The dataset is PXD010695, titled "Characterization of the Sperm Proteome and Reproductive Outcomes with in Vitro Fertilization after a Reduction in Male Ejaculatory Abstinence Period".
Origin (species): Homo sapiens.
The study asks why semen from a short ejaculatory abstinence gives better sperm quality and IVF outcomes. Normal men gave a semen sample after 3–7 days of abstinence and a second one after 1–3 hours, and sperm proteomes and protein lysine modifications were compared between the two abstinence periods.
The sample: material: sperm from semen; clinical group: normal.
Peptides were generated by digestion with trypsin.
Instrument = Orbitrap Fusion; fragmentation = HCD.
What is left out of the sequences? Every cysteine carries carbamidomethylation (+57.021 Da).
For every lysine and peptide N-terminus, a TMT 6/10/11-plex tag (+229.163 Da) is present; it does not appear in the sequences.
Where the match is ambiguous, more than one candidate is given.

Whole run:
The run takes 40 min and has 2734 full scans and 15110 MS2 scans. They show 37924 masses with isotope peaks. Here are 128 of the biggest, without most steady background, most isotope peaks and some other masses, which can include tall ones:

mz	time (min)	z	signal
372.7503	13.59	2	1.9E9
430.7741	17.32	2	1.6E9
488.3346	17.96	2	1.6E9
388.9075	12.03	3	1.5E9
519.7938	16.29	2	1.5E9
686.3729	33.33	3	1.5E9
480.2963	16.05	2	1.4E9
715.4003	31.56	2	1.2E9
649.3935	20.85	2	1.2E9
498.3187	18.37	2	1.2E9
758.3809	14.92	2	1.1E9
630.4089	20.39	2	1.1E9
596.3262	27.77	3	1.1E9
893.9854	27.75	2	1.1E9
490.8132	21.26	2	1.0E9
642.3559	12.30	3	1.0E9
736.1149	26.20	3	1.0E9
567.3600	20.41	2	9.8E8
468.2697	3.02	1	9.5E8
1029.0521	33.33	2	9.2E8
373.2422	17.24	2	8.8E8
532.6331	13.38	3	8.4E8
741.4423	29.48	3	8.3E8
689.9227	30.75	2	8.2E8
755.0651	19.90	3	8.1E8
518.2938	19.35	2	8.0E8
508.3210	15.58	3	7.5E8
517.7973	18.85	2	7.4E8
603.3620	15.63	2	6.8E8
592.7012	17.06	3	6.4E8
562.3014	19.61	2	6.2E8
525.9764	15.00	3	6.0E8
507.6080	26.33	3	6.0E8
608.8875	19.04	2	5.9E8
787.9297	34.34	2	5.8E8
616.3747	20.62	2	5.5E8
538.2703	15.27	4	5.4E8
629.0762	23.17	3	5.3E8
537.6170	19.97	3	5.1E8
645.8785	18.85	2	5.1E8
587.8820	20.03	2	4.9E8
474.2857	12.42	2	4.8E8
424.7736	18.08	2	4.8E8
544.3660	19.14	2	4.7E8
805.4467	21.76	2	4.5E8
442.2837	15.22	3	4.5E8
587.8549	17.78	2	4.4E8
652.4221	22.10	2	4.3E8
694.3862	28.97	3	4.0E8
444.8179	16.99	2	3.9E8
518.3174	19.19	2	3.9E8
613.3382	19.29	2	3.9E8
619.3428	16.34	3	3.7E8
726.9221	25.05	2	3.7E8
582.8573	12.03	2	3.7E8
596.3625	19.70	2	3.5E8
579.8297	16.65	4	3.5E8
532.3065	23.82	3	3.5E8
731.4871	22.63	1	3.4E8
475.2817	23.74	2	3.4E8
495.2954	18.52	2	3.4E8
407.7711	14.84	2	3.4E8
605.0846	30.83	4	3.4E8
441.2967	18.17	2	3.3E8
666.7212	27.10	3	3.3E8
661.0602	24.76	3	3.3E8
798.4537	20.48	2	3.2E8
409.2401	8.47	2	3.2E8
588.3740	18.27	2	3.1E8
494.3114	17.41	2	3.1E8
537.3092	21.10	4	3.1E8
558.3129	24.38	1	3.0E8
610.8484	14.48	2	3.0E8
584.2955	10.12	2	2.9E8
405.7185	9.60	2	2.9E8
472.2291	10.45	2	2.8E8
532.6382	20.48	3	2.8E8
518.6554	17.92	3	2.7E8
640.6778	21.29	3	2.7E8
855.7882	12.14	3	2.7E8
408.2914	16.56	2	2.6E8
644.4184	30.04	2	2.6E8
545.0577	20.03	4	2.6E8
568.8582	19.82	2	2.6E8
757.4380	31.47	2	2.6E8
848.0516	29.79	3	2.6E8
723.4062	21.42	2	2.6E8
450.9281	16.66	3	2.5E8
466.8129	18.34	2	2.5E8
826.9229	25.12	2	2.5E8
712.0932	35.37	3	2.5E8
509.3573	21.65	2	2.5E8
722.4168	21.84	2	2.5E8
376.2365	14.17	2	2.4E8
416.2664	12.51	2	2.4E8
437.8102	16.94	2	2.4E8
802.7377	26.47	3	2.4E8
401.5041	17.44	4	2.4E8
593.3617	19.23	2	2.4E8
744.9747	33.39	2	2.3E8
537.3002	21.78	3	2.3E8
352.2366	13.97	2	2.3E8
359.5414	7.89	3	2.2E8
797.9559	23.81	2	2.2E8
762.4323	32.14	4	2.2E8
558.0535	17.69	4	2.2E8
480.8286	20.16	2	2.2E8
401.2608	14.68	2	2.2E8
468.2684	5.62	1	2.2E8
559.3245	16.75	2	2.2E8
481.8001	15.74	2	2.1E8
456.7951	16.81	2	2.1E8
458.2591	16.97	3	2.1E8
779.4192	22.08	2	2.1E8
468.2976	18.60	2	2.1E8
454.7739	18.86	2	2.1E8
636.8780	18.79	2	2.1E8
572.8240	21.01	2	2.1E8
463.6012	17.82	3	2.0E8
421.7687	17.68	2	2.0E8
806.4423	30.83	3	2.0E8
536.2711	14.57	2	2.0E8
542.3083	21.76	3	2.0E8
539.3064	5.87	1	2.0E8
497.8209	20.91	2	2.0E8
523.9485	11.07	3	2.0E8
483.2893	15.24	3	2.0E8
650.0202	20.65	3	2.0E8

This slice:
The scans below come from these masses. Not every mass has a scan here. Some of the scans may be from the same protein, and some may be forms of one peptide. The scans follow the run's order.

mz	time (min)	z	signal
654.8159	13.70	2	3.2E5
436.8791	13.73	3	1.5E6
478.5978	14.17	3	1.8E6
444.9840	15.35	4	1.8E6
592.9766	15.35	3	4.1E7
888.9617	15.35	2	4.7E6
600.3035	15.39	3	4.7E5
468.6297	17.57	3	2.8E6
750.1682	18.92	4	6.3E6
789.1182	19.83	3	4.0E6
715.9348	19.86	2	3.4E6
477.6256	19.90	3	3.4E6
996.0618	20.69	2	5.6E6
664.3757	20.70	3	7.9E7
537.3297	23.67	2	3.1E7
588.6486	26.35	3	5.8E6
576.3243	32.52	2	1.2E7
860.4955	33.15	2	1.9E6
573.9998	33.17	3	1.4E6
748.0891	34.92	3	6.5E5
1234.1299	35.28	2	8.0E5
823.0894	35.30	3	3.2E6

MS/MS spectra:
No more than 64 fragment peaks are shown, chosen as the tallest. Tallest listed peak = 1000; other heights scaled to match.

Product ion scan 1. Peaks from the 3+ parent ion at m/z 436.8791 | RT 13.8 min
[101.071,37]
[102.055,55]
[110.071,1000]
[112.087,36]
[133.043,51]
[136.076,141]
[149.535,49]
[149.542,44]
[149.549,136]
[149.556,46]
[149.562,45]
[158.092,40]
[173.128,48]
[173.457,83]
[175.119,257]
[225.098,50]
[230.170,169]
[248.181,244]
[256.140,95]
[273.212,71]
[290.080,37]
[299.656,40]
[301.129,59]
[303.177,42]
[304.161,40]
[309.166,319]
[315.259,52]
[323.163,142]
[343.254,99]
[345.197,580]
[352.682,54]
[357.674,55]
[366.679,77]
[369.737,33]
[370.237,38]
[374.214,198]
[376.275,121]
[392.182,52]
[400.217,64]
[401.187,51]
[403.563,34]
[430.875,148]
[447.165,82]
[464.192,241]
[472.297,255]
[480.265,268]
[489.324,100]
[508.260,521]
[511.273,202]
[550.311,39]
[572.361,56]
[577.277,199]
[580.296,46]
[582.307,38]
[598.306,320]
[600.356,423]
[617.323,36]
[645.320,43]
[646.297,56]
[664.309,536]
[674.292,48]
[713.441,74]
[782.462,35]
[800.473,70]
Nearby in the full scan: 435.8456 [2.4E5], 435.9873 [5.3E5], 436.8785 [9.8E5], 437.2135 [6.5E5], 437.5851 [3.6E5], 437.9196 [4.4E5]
Proposed peptide: DYHSLCER
Conf.: secure
Runners-up: n/a
Assignments:
- 110.071: Imm-H
- 345.197: b1
- 664.309: y5
- 508.260: b2
- 480.265: a2
- 175.119: y1
- 464.192: y3
- 577.277: y4
- 230.170: cleaved tag
- 430.875: precursor-H2O^3
- 323.163: b3^2
- 136.076: Imm-Y
- 447.165: y3-NH3
- 366.679: b4^2
- 301.129: int YH
- 646.297: y5-H2O
- 357.674: b4-H2O^2
- 102.055: Imm-E
- 392.182: y6-H2O^2
- 133.043: Imm-C(cam)
- 401.187: y6^2
- 225.098: int HS
- 645.320: b3
- 158.092: y1-NH3
- 304.161: y2
- 290.080: int CE
- 112.087: Imm-R-NH3
- 617.323: a3
Further peaks fit a co-eluting peptide: IEQISHAQR (3+, m/z 437.58): y2 303.177, y3 374.214, b2 472.297, y4 511.273, y5 598.306, b3 600.356, b4 713.441, b5 800.473

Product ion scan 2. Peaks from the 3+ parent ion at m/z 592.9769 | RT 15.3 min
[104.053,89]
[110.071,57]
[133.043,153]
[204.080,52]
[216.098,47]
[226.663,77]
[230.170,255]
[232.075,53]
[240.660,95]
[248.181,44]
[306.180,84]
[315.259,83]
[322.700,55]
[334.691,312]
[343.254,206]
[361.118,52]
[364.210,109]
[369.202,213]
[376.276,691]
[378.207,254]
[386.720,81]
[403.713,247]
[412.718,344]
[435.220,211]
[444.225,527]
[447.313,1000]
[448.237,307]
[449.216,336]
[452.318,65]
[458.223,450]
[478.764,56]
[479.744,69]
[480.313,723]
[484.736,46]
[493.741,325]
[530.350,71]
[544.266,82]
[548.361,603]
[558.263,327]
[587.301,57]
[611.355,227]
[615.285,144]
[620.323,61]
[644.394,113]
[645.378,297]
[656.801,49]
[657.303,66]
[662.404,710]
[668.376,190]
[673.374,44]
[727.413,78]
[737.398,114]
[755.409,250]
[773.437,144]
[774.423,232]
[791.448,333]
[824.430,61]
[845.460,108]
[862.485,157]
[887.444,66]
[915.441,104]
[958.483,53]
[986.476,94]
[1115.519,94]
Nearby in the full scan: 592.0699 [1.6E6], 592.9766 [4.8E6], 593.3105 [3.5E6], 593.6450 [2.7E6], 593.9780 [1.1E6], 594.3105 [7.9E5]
Proposed peptide: IHMGSCAENTAK
Conf.: secure
Runners-up: n/a
Assignments:
- 447.313: y2
- 480.313: b2
- 662.404: y4
- 376.276: y1
- 548.361: y3
- 458.223: b6^2
- 449.216: b6-H2O^2
- 791.448: y5
- 558.263: b8^2
- 493.741: b7^2
- 334.691: b4^2
- 645.378: y4-NH3
- 230.170: cleaved tag
- 378.207: b5^2
- 755.409: b5
- 774.423: y5-NH3
- 611.355: b3
- 369.202: b5-H2O^2
- 343.254: b1
- 668.376: b4
- 862.485: y6
- 133.043: Imm-C(cam)
- 615.285: b9^2
- 773.437: y5-H2O
- 737.398: b5-H2O
- 644.394: y4-H2O
- 845.460: y6-NH3
- 915.441: b6
- 240.660: b2^2
- 986.476: b7
- 1115.519: b8
- 104.053: Imm-M
- 306.180: b3^2
- 315.259: a1
- 727.413: a5
- 530.350: y3-H2O
- 887.444: a6
- 657.303: b10-H2O^2 isotope
- 452.318: a2
- 110.071: Imm-H
- 587.301: precursor-NH3^3
- 322.700: y4-H2O^2
- 958.483: a7
- 232.075: int CA
- 361.118: int CAE
- 204.080: int CA-CO
- 656.801: b10-H2O^2
- 216.098: int NT
- 484.736: b7-H2O^2

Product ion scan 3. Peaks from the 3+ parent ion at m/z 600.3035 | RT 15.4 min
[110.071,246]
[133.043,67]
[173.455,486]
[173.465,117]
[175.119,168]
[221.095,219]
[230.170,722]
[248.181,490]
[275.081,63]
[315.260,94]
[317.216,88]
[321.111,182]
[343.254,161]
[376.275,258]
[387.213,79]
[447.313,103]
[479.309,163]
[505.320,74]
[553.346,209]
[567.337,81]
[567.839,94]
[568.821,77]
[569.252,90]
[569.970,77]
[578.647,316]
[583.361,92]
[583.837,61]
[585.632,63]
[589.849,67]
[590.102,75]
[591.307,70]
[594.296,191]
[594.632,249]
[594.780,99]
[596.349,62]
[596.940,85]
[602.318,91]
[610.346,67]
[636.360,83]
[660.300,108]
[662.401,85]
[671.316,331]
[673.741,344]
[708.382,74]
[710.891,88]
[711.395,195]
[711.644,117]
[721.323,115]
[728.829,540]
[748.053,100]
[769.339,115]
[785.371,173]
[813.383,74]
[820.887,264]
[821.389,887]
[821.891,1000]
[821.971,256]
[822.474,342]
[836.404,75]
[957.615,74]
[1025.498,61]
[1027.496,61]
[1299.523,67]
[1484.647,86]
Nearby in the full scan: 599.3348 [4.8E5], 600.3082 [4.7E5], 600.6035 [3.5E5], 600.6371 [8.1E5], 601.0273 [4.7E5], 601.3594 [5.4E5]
Against scan 2, the neutral mass is about 21.98 Da heavier. Recurring here: scan 2's b1, y1, y2 and y4. Moved by the same mass, divided by the ion's charge: that scan's b8^2 to 569.252.
Proposed peptide: IHMGSCAENTAK with a sodium ion in place of a proton (+21.982 Da) (unlocalised)
Conf.: probable
Runners-up: n/a
Assignments:
- 230.170: cleaved tag
- 728.829: y11^2
- 376.275: y1
- 594.632: precursor-NH3^3
- 110.071: Imm-H
- 594.296: precursor-H2O^3
- 343.254: b1
- 660.300: y10^2
- 447.313: y2
- 594.780: y9^2
- 315.260: a1
- 583.361: a3
- 569.252: b8^2
- 662.401: y4
- 133.043: Imm-C(cam)

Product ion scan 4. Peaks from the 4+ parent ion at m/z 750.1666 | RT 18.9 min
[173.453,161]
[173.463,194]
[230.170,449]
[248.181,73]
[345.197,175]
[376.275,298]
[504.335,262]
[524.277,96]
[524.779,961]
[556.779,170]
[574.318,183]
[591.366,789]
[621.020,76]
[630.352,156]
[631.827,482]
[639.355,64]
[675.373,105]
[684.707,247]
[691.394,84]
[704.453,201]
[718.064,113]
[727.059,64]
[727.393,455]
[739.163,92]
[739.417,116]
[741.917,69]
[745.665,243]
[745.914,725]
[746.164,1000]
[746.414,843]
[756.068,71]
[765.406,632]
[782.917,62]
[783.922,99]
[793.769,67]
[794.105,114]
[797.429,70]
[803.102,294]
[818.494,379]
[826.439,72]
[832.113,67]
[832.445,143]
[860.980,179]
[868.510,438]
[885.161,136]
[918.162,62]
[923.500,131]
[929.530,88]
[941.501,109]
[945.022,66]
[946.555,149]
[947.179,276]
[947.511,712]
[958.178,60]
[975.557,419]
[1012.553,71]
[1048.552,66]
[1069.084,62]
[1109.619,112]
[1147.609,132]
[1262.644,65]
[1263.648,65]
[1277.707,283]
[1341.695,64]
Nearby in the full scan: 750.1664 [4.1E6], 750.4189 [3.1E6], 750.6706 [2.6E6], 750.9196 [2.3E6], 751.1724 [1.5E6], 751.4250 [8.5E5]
Proposed peptide: DCKADVDTKPAYQNLSQK
Conf.: secure
Runners-up: n/a
Assignments:
- 746.164: precursor-NH3^4 isotope
- 524.779: b5^2
- 746.414: precursor-NH3^4 2nd isotope
- 591.366: y3
- 745.914: precursor-NH3^4
- 765.406: b14^3
- 631.827: b7^2
- 727.393: b13^3
- 230.170: cleaved tag
- 868.510: y11^2
- 975.557: y13^2
- 818.494: y5
- 376.275: y1
- 803.102: b15^3
- 1277.707: y9
- 504.335: y2
- 684.707: b12^3
- 745.665: precursor-H2O^4
- 704.453: y4
- 574.318: b6^2
- 860.980: b9^2
- 345.197: b1
- 630.352: b11^3
- 946.555: y6
- 832.445: b16^3 isotope
- 885.161: y17^3
- 1147.609: b6
- 1109.619: y7
- 929.530: y6-NH3
- 832.113: b16^3
- 945.022: b11^2
- 1048.552: b5
- 1263.648: b7 isotope
- 1262.644: b7
- 639.355: y9^2

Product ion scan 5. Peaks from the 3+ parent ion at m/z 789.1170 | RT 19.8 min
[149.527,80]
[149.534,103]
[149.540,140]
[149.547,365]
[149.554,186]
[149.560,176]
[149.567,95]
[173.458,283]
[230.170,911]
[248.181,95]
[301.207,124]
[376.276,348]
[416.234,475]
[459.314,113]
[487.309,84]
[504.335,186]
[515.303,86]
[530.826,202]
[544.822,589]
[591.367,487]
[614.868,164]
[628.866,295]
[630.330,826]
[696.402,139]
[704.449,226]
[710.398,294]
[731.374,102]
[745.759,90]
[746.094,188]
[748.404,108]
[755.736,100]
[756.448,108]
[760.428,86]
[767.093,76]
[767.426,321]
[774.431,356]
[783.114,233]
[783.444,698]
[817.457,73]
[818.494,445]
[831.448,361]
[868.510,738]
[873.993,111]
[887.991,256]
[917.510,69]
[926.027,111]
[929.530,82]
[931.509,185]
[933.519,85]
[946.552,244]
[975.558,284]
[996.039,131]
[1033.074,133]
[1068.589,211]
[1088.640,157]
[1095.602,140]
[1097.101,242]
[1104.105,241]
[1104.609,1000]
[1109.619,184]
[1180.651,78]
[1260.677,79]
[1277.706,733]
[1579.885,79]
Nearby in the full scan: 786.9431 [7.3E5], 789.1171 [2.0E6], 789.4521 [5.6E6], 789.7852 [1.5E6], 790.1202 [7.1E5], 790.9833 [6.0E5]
Against scan 4, this peptide measures about 632.31 Da lighter. Shared peaks include that scan's y3, y4, y5, y6, y7, y9, y11^2 and y13^2. Moved by the same mass, divided by the ion's charge: scan 4's b5 to 416.234 (b2 here), b6 to 515.303 (b3 here), b7 to 630.330 (b4 here), b9^2 to 544.822 (b6^2 here), b11^2 to 628.866 (b8^2 here).
Proposed peptide: ADVDTKPAYQNLSQK
Conf.: secure
Runners-up: n/a
Assignments:
- 230.170: cleaved tag
- 630.330: b4
- 868.510: y11^2
- 1277.706: y9
- 783.444: precursor-NH3^3
- 544.822: b6^2
- 591.367: y3
- 416.234: b2
- 818.494: y5
- 831.448: b11^2
- 774.431: b10^2
- 376.276: y1
- 628.866: b8^2
- 710.398: b9^2
- 975.558: y13^2
- 887.991: b12^2
- 946.552: y6
- 783.114: precursor-H2O^3
- 704.449: y4
- 504.335: y2
- 931.509: b13^2
- 1109.619: y7
- 1088.640: b6
- 1033.074: y14^2
- 301.207: b1
- 459.314: int TK
- 926.027: y12^2
- 731.374: b5
- 515.303: b3
- 487.309: a3
- 929.530: y6-NH3
- 1260.677: y9-NH3
- 1180.651: y8
- 917.510: y12-NH3^2

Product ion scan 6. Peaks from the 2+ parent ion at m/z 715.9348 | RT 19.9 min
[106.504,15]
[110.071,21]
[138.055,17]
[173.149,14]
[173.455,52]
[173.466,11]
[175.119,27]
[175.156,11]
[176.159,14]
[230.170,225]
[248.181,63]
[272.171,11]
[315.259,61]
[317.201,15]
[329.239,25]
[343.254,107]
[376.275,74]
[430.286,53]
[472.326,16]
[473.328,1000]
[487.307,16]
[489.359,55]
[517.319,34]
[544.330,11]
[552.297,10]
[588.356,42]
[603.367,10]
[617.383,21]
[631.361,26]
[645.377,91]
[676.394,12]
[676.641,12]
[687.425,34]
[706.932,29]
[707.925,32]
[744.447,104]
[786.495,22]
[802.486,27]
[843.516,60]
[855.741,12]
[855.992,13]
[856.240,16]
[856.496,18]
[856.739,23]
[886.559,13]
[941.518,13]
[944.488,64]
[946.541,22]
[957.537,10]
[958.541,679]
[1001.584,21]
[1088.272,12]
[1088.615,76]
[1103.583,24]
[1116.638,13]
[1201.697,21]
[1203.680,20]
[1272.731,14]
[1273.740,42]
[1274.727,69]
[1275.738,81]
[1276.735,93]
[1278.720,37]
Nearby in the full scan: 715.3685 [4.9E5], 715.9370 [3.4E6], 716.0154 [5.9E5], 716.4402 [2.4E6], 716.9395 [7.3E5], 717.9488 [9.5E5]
Proposed peptide: ISSQVVDPK
Conf.: secure
Runners-up: n/a
Assignments:
- 473.328: y2
- 958.541: b7
- 230.170: cleaved tag
- 343.254: b1
- 744.447: b5
- 645.377: b4
- 1088.615: y8
- 376.275: y1
- 315.259: a1
- 843.516: b6
- 430.286: b2
- 588.356: y3
- 517.319: b3
- 687.425: y4
- 706.932: precursor-H2O^2
- 786.495: y5
- 1001.584: y7
- 617.383: a4
- 941.518: b7-NH3

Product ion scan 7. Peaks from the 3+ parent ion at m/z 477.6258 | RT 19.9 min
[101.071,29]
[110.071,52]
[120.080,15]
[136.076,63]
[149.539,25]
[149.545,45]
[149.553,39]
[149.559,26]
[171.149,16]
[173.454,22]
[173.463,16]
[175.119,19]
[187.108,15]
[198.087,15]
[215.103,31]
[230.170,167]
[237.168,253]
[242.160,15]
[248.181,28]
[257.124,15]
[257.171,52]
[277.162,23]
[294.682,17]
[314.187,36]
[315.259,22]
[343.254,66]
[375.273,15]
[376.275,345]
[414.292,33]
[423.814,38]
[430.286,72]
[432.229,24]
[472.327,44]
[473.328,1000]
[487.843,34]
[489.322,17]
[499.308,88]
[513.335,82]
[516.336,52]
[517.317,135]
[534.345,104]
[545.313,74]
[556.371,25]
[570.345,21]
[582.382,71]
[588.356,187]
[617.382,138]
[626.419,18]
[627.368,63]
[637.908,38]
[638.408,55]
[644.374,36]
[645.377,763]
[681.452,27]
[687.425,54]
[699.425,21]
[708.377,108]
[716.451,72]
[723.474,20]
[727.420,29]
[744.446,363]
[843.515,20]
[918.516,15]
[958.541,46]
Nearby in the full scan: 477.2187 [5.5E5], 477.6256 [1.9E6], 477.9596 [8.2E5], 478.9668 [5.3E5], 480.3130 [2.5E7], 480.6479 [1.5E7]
The same neutral mass as scan 6, in a different charge state and at about the same time. Recurring here: that scan's b4, b5, b6, b7, y1, y2, y3 and y4.
Proposed peptide: ISSQVVDPK
Conf.: secure
Runners-up: n/a
Assignments:
- 473.328: y2
- 645.377: b4
- 744.446: b5
- 376.275: y1
- 237.168: y2^2
- 588.356: y3
- 230.170: cleaved tag
- 617.382: a4
- 517.317: b3
- 499.308: b3-H2O
- 716.451: a5
- 430.286: b2
- 343.254: b1
- 627.368: b4-H2O
- 687.425: y4
- 958.541: b7
- 215.103: int VD
- 727.420: b5-NH3
- 101.071: Imm-Q
- 315.259: a1
- 570.345: y3-H2O
- 843.515: b6
- 489.322: a3
- 294.682: y3^2
- 187.108: int VD-CO

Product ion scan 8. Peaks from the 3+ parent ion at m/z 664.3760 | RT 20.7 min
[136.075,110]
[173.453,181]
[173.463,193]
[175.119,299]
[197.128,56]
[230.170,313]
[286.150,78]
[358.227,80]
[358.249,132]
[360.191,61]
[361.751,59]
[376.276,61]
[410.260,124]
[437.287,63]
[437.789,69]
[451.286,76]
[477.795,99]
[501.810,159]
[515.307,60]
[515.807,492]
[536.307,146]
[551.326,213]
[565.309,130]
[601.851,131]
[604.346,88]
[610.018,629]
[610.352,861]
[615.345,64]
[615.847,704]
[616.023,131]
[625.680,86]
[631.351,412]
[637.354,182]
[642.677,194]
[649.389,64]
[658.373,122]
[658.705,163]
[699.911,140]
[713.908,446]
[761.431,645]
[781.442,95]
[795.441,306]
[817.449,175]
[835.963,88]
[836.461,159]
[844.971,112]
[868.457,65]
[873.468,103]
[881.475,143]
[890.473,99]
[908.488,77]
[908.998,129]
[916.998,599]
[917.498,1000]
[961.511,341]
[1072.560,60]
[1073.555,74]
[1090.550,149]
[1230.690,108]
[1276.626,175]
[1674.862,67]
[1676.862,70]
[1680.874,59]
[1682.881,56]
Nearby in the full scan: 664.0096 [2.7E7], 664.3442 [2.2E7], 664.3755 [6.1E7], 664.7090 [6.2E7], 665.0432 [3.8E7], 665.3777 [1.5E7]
Proposed peptide: QKWEAEPVYVQR
Conf.: secure
Runners-up: n/a
Assignments:
- 615.847: b6^2
- 761.431: y6
- 515.807: b4^2
- 713.908: b8^2
- 961.511: y8
- 230.170: cleaved tag
- 795.441: b9^2
- 175.119: y1
- 551.326: b5^2
- 1276.626: y10
- 817.449: y11^2
- 658.705: precursor-NH3^3
- 836.461: b10-NH3^2
- 1090.550: y9
- 358.249: b2^2
- 565.309: y4
- 908.998: b11^2
- 658.373: precursor-H2O^3
- 844.971: b10^2
- 136.075: Imm-Y
- 1230.690: b6
- 890.473: y7
- 835.963: b10-H2O^2
- 358.227: b1
- 286.150: y2-NH3
- 451.286: b3^2
- 360.191: int PVY
- 197.128: int PV

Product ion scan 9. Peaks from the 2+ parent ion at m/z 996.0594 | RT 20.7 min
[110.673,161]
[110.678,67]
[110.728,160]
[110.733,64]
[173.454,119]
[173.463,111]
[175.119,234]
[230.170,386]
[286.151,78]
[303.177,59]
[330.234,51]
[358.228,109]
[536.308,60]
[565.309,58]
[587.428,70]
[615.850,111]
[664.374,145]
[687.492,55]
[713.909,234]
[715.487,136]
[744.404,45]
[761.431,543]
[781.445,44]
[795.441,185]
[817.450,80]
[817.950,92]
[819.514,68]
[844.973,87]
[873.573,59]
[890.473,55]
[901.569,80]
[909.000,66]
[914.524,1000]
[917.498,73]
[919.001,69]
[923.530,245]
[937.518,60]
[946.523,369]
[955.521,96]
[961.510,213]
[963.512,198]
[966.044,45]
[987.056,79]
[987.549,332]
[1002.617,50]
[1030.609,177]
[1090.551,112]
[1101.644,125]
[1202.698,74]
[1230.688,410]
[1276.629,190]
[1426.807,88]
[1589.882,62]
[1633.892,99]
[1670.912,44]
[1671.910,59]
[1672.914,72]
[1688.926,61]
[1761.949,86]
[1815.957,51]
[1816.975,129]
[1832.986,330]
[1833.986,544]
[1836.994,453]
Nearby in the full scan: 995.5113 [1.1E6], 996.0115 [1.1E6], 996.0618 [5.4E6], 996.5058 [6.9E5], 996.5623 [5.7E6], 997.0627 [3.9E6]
Same neutral mass as scan 8, at another charge and at about the same time. Shared peaks include scan 8's y1, y4, y6, y7, y8, y9, y10 and y11^2.
Proposed peptide: QKWEAEPVYVQR
Conf.: secure
Runners-up: n/a
Assignments:
- 761.431: y6
- 1230.688: b6
- 230.170: cleaved tag
- 987.549: precursor-NH3^2
- 175.119: y1
- 713.909: b8^2
- 961.510: y8
- 1276.629: y10
- 795.441: b9^2
- 1030.609: b4
- 664.374: y5
- 715.487: b2
- 1101.644: b5
- 1090.551: y9
- 615.850: b6^2
- 358.228: b1
- 1633.892: y11
- 817.950: y11^2 isotope
- 1426.807: b8
- 844.973: b10^2
- 817.450: y11^2
- 901.569: b3
- 987.056: precursor-H2O^2
- 286.151: y2-NH3
- 1202.698: a6
- 1672.914: b10-NH3 isotope
- 909.000: b11^2
- 1589.882: b9
- 1688.926: b10
- 303.177: y2
- 1671.910: b10-NH3
- 873.573: a3
- 565.309: y4
- 687.492: a2
- 890.473: y7
- 330.234: a1
- 1002.617: a4
- 744.404: y6-NH3

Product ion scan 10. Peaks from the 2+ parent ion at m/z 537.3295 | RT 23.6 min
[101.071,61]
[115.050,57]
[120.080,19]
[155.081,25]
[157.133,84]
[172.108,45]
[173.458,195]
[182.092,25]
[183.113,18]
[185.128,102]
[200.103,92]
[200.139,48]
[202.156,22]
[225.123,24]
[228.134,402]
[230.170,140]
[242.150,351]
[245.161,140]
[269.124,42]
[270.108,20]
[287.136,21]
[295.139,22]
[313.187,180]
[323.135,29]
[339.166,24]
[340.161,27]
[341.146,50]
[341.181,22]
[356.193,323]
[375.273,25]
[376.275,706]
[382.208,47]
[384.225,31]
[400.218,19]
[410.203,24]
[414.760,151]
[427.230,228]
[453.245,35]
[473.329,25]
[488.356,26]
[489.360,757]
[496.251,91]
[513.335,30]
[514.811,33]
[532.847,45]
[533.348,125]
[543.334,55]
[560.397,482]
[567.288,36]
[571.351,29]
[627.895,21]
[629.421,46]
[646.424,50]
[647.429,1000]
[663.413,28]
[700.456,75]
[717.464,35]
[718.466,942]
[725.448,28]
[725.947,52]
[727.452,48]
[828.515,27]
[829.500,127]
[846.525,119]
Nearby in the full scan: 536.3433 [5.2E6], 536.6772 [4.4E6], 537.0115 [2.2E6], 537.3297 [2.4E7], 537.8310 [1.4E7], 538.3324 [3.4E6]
Proposed peptide: unidentified

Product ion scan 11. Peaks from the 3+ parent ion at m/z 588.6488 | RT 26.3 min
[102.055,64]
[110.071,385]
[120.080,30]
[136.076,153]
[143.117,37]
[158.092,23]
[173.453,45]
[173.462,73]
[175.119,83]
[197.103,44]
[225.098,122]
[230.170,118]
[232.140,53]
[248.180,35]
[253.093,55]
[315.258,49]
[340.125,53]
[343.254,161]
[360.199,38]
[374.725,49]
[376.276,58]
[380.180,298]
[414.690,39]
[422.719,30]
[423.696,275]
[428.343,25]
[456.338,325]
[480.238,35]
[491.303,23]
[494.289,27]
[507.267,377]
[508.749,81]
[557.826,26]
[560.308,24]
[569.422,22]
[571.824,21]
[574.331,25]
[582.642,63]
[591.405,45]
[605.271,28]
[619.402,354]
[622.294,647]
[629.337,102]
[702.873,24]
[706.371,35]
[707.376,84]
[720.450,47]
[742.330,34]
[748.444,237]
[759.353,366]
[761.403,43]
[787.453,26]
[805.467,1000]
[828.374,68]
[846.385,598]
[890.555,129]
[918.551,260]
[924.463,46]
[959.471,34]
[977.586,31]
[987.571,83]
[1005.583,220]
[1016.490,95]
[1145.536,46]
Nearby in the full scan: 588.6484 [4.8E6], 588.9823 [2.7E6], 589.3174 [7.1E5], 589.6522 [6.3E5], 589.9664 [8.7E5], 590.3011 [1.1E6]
Proposed peptide: LLYEGISHDFQGR
Conf.: secure
Runners-up: n/a
Assignments:
- 805.467: b5
- 622.294: y5
- 846.385: y7
- 110.071: Imm-H
- 507.267: y4
- 759.353: y6
- 619.402: b3
- 456.338: b2
- 380.180: y6^2
- 423.696: y7^2
- 918.551: b6
- 748.444: b4
- 1005.583: b7
- 343.254: b1
- 136.076: Imm-Y
- 890.555: a6
- 225.098: int SH
- 230.170: cleaved tag
- 629.337: b9^2
- 1016.490: y9
- 175.119: y1
- 987.571: b7-H2O
- 508.749: y9^2
- 828.374: y7-H2O
- 102.055: Imm-E
- 582.642: precursor-H2O^3
- 253.093: int HD
- 340.125: int SHD
- 232.140: y2
- 315.258: a1
- 720.450: a4
- 1145.536: y10
- 591.405: a3
- 197.103: int SH-CO
- 414.690: y7-H2O^2
- 360.199: y3
- 480.238: y8^2
- 959.471: y8
- 742.330: y6-NH3
- 977.586: a7
- 120.080: Imm-F
- 605.271: y5-NH3
- 787.453: b5-H2O
- 428.343: a2
- 702.873: b10^2
- 158.092: y1-NH3
- 571.824: b8^2

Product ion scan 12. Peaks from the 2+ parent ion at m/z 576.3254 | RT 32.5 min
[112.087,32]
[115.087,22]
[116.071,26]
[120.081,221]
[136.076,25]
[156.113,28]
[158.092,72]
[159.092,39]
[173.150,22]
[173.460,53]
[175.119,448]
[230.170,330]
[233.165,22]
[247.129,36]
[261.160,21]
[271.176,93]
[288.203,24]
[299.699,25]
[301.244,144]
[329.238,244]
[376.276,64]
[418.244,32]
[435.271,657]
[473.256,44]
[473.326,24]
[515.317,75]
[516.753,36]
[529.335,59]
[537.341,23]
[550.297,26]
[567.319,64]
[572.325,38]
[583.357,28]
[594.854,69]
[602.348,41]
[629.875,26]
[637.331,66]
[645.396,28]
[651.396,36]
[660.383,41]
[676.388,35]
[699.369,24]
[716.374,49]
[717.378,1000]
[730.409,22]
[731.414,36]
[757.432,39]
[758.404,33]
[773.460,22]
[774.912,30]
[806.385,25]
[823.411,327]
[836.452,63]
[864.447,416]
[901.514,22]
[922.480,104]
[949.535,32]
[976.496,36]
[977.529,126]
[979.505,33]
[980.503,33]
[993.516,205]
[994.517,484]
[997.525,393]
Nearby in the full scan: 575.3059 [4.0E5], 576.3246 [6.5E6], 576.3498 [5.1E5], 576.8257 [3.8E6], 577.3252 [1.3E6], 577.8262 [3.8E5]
Proposed peptide: VWSDFLR
Conf.: secure
Runners-up: n/a
Assignments:
- 717.378: b4
- 435.271: y3
- 175.119: y1
- 864.447: b5
- 230.170: cleaved tag
- 823.411: y6
- 329.238: b1
- 120.081: Imm-F
- 301.244: a1
- 977.529: b6
- 271.176: y2-NH3
- 515.317: b2
- 158.092: y1-NH3
- 637.331: y5
- 567.319: precursor-H2O^2
- 836.452: a5
- 602.348: b3
- 159.092: Imm-W
- 112.087: Imm-R-NH3
- 418.244: y3-NH3
- 949.535: a6
- 550.297: y4
- 806.385: y6-NH3
- 288.203: y2
- 699.369: b4-H2O
- 233.165: int FL-CO
- 261.160: int FL

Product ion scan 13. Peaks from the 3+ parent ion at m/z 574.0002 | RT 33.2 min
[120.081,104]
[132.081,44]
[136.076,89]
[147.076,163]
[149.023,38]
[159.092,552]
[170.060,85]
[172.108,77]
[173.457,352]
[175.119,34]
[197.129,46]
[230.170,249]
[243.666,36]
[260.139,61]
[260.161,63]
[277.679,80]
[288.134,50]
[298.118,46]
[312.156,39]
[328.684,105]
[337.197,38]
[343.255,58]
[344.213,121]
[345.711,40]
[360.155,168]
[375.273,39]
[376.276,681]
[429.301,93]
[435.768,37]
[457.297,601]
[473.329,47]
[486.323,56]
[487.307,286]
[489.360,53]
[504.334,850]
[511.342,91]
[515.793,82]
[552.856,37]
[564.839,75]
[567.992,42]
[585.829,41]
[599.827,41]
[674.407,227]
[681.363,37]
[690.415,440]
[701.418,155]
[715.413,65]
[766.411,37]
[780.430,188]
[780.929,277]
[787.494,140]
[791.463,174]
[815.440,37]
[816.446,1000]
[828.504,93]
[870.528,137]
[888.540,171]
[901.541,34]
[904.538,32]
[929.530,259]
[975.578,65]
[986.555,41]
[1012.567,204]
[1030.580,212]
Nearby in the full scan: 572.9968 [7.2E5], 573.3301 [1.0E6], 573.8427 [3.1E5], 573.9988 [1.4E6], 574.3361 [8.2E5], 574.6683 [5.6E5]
Proposed peptide: NLPFDLTWQK
Conf.: secure
Runners-up: n/a
Assignments:
- 816.446: b5
- 504.334: y2
- 376.276: y1
- 457.297: b2
- 159.092: Imm-W
- 690.415: y3
- 487.307: y2-NH3
- 929.530: b6
- 230.170: cleaved tag
- 1030.580: b7
- 1012.567: b7-H2O
- 791.463: y4
- 360.155: int PFD
- 701.418: b4
- 344.213: b1
- 120.081: Imm-F
- 429.301: a2
- 260.139: int TW-CO
- 486.323: y2-H2O
- 288.134: int TW
- 567.992: precursor-H2O^3
- 345.711: y3^2
- 337.197: y3-NH3^2
- 901.541: a6
- 904.538: y5

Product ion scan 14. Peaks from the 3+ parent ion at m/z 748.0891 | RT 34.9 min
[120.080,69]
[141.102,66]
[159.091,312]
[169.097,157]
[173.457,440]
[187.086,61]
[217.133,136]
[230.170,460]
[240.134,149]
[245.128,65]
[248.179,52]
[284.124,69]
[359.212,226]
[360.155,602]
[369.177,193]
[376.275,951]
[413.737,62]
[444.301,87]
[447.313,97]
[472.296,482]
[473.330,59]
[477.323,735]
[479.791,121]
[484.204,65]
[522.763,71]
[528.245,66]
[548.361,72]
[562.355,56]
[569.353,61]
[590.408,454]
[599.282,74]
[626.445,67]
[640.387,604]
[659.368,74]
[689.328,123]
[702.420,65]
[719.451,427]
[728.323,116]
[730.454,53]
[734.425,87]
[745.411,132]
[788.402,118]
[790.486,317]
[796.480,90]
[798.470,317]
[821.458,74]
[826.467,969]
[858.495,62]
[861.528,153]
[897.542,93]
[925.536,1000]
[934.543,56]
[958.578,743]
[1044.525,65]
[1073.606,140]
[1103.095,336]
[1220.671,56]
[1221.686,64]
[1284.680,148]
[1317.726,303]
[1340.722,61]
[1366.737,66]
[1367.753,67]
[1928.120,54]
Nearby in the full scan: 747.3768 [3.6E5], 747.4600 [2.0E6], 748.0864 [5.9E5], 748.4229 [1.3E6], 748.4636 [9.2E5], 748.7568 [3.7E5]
Proposed peptide: EIPAWVPFDPAAQ[+0.9840]ITK
Conf.: secure
Runners-up: n/a
Assignments:
- 925.536: b6
- 826.467: b5
- 376.275: y1
- 958.578: y7
- 477.323: y2
- 640.387: b4
- 360.155: int PFD
- 472.296: b2
- 230.170: cleaved tag
- 590.408: y3
- 719.451: y4
- 798.470: a5
- 790.486: y5
- 159.091: Imm-W
- 1317.726: y10
- 359.212: b1
- 369.177: int PAAQ[+0.9840]
- 169.097: int PA
- 861.528: y6
- 240.134: int PAA
- 1284.680: b9
- 1073.606: y8
- 217.133: int PF-CO
- 479.791: y7^2
- 897.542: a6
- 444.301: a2
- 659.368: y10^2
- 599.282: int PFDPAA
- 120.080: Imm-F
- 284.124: int DPA
- 528.245: int PFDPA
- 141.102: int PA-CO
- 245.128: int PF
- 702.420: y4-NH3
- 569.353: b3
- 1220.671: y9

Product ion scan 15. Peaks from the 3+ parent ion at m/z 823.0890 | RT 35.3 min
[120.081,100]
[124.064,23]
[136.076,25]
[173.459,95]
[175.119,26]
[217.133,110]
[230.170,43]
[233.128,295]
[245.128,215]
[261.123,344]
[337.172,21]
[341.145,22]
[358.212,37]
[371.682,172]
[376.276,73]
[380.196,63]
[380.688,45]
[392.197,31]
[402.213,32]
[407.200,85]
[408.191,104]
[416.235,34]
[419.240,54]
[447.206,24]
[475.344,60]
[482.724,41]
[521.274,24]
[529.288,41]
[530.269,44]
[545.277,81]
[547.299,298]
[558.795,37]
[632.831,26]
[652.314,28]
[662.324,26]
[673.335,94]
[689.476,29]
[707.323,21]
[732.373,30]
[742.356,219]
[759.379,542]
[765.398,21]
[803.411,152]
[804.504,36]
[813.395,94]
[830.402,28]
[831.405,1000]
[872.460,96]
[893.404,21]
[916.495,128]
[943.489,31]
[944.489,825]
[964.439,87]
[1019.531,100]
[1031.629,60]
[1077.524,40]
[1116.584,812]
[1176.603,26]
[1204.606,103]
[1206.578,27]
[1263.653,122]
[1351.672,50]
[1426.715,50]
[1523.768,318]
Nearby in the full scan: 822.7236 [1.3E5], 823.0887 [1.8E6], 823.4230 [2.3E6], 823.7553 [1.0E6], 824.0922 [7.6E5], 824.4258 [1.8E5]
Proposed peptide: GEEQSAIPYFPFIPDQPFR
Conf.: secure
Runners-up: n/a
Assignments:
- 831.405: b6
- 944.489: b7
- 1116.584: y9
- 759.379: y6
- 261.123: int PY
- 1523.768: y12
- 547.299: y4
- 233.128: int PY-CO
- 742.356: b5-H2O
- 245.128: int FP
- 371.682: y6-NH3^2
- 803.411: a6
- 916.495: a7
- 1263.653: y10
- 217.133: int FP-CO
- 408.191: int PYF
- 1204.606: b9
- 1019.531: y8
- 120.081: Imm-F
- 872.460: y7
- 813.395: b6-H2O
- 673.335: b4
- 545.277: b3
- 380.196: y6^2
- 419.240: y3
- 1426.715: y11
- 1351.672: b10
- 530.269: y4-NH3
- 230.170: cleaved tag
- 529.288: y4-H2O
- 558.795: y9^2
- 358.212: int PFI
- 416.235: b2
- 402.213: y3-NH3
- 392.197: int FPF
- 652.314: int PYFPF
- 662.324: y5
- 175.119: y1
- 1176.603: a9
- 136.076: Imm-Y
- 521.274: int IPYF
- 341.145: int PDQ
- 765.398: int PYFPFI

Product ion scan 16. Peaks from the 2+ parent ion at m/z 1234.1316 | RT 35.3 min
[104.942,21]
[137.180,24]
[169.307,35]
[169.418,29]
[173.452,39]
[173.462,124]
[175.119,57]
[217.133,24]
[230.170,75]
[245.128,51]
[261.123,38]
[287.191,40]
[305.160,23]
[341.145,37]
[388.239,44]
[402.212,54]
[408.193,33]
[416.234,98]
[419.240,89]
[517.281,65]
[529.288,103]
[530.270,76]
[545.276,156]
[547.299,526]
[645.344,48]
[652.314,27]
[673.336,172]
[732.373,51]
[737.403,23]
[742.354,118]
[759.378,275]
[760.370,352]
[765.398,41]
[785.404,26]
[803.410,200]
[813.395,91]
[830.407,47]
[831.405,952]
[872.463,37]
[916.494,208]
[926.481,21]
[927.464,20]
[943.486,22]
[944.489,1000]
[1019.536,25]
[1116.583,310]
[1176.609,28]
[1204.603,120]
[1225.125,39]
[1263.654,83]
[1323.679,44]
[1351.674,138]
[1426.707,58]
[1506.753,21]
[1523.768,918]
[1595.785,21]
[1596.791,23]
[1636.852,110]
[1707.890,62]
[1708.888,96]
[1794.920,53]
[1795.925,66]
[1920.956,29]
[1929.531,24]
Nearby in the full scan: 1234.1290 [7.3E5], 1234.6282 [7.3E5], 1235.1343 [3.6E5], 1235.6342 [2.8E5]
The same neutral mass as scan 15, in a different charge state and at about the same time. The peaks in common include scan 15's y4, y6, y7, y8, y9, y10, y11 and y12.
Proposed peptide: GEEQSAIPYFPFIPDQPFR
Conf.: secure
Runners-up: n/a
Assignments:
- 944.489: b7
- 831.405: b6
- 1523.768: y12
- 547.299: y4
- 760.370: b5
- 1116.583: y9
- 759.378: y6
- 916.494: a7
- 803.410: a6
- 673.336: b4
- 545.276: b3
- 1351.674: b10
- 1204.603: b9
- 742.354: b5-H2O
- 1636.852: y13
- 529.288: y4-H2O
- 416.234: b2
- 1708.888: b13
- 813.395: b6-H2O
- 419.240: y3
- 1263.654: y10
- 530.270: y4-NH3
- 230.170: cleaved tag
- 1795.925: y15 isotope
- 517.281: a3
- 1707.890: y14
- 1426.707: y11
- 175.119: y1
- 402.212: y3-NH3
- 1794.920: y15
- 245.128: int FP
- 732.373: a5
- 645.344: a4
- 1323.679: a10
- 388.239: a2
- 765.398: int PYFPFI
- 287.191: b1
- 1225.125: precursor-H2O^2
- 261.123: int PY
- 341.145: int PDQ
- 872.463: y7
- 408.193: int PYF
- 1920.956: b15
- 1176.609: a9
- 652.314: int PYFPF
- 1019.536: y8
- 217.133: int FP-CO
- 1596.791: b12 isotope
- 305.160: y2-NH3
- 1506.753: y12-NH3
- 1595.785: b12
- 926.481: b7-H2O
- 927.464: b7-NH3

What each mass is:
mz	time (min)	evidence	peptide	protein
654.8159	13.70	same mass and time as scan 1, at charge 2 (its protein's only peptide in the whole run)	DYHSLCER	GRK6 (rests on one peptide)
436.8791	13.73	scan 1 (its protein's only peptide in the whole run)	DYHSLCER	GRK6 (rests on one peptide)
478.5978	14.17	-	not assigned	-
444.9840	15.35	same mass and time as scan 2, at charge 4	IHMGSCAENTAK	ACAT1
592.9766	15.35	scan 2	IHMGSCAENTAK	ACAT1
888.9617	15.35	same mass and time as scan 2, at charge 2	IHMGSCAENTAK	ACAT1
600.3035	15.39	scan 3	IHMGSCAENTAK, carrying a sodium ion in place of a proton (+21.982 Da) at an undetermined site	ACAT1
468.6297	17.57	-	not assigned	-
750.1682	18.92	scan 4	DCKADVDTKPAYQNLSQK	BOD1L2
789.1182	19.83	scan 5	ADVDTKPAYQNLSQK	BOD1L2
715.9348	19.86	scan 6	ISSQVVDPK	BOD1L2
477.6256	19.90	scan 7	ISSQVVDPK	BOD1L2
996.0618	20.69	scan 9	QKWEAEPVYVQR	AZGP1
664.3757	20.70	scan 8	QKWEAEPVYVQR	AZGP1
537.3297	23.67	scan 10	not assigned	-
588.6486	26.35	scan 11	LLYEGISHDFQGR	SPMIP1
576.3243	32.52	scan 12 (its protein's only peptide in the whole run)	VWSDFLR	MSTO1 (rests on one peptide)
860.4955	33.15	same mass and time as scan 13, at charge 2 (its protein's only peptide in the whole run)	NLPFDLTWQK	MYEF2 (rests on one peptide)
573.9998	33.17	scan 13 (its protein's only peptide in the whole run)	NLPFDLTWQK	MYEF2 (rests on one peptide)
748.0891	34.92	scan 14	EIPAWVPFDPAAQ[+0.9840]ITK	AZGP1
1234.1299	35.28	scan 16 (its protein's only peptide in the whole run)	GEEQSAIPYFPFIPDQPFR	LGALSL (rests on one peptide)
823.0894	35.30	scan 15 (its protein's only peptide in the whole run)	GEEQSAIPYFPFIPDQPFR	LGALSL (rests on one peptide)

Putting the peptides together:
- Scans 4, 5, 6 and 7: 3 peptides of Biorientation of chromosomes in cell division protein 1-like 2 (BOD1L2, Q8IYS8). These scans cover residues 58-75 and 119-127 of its 172 residues.
- Scans 8, 9 and 14: 2 peptides of Zinc-alpha-2-glycoprotein (AZGP1, P25311). These scans cover residues 150-177 of its 298 residues.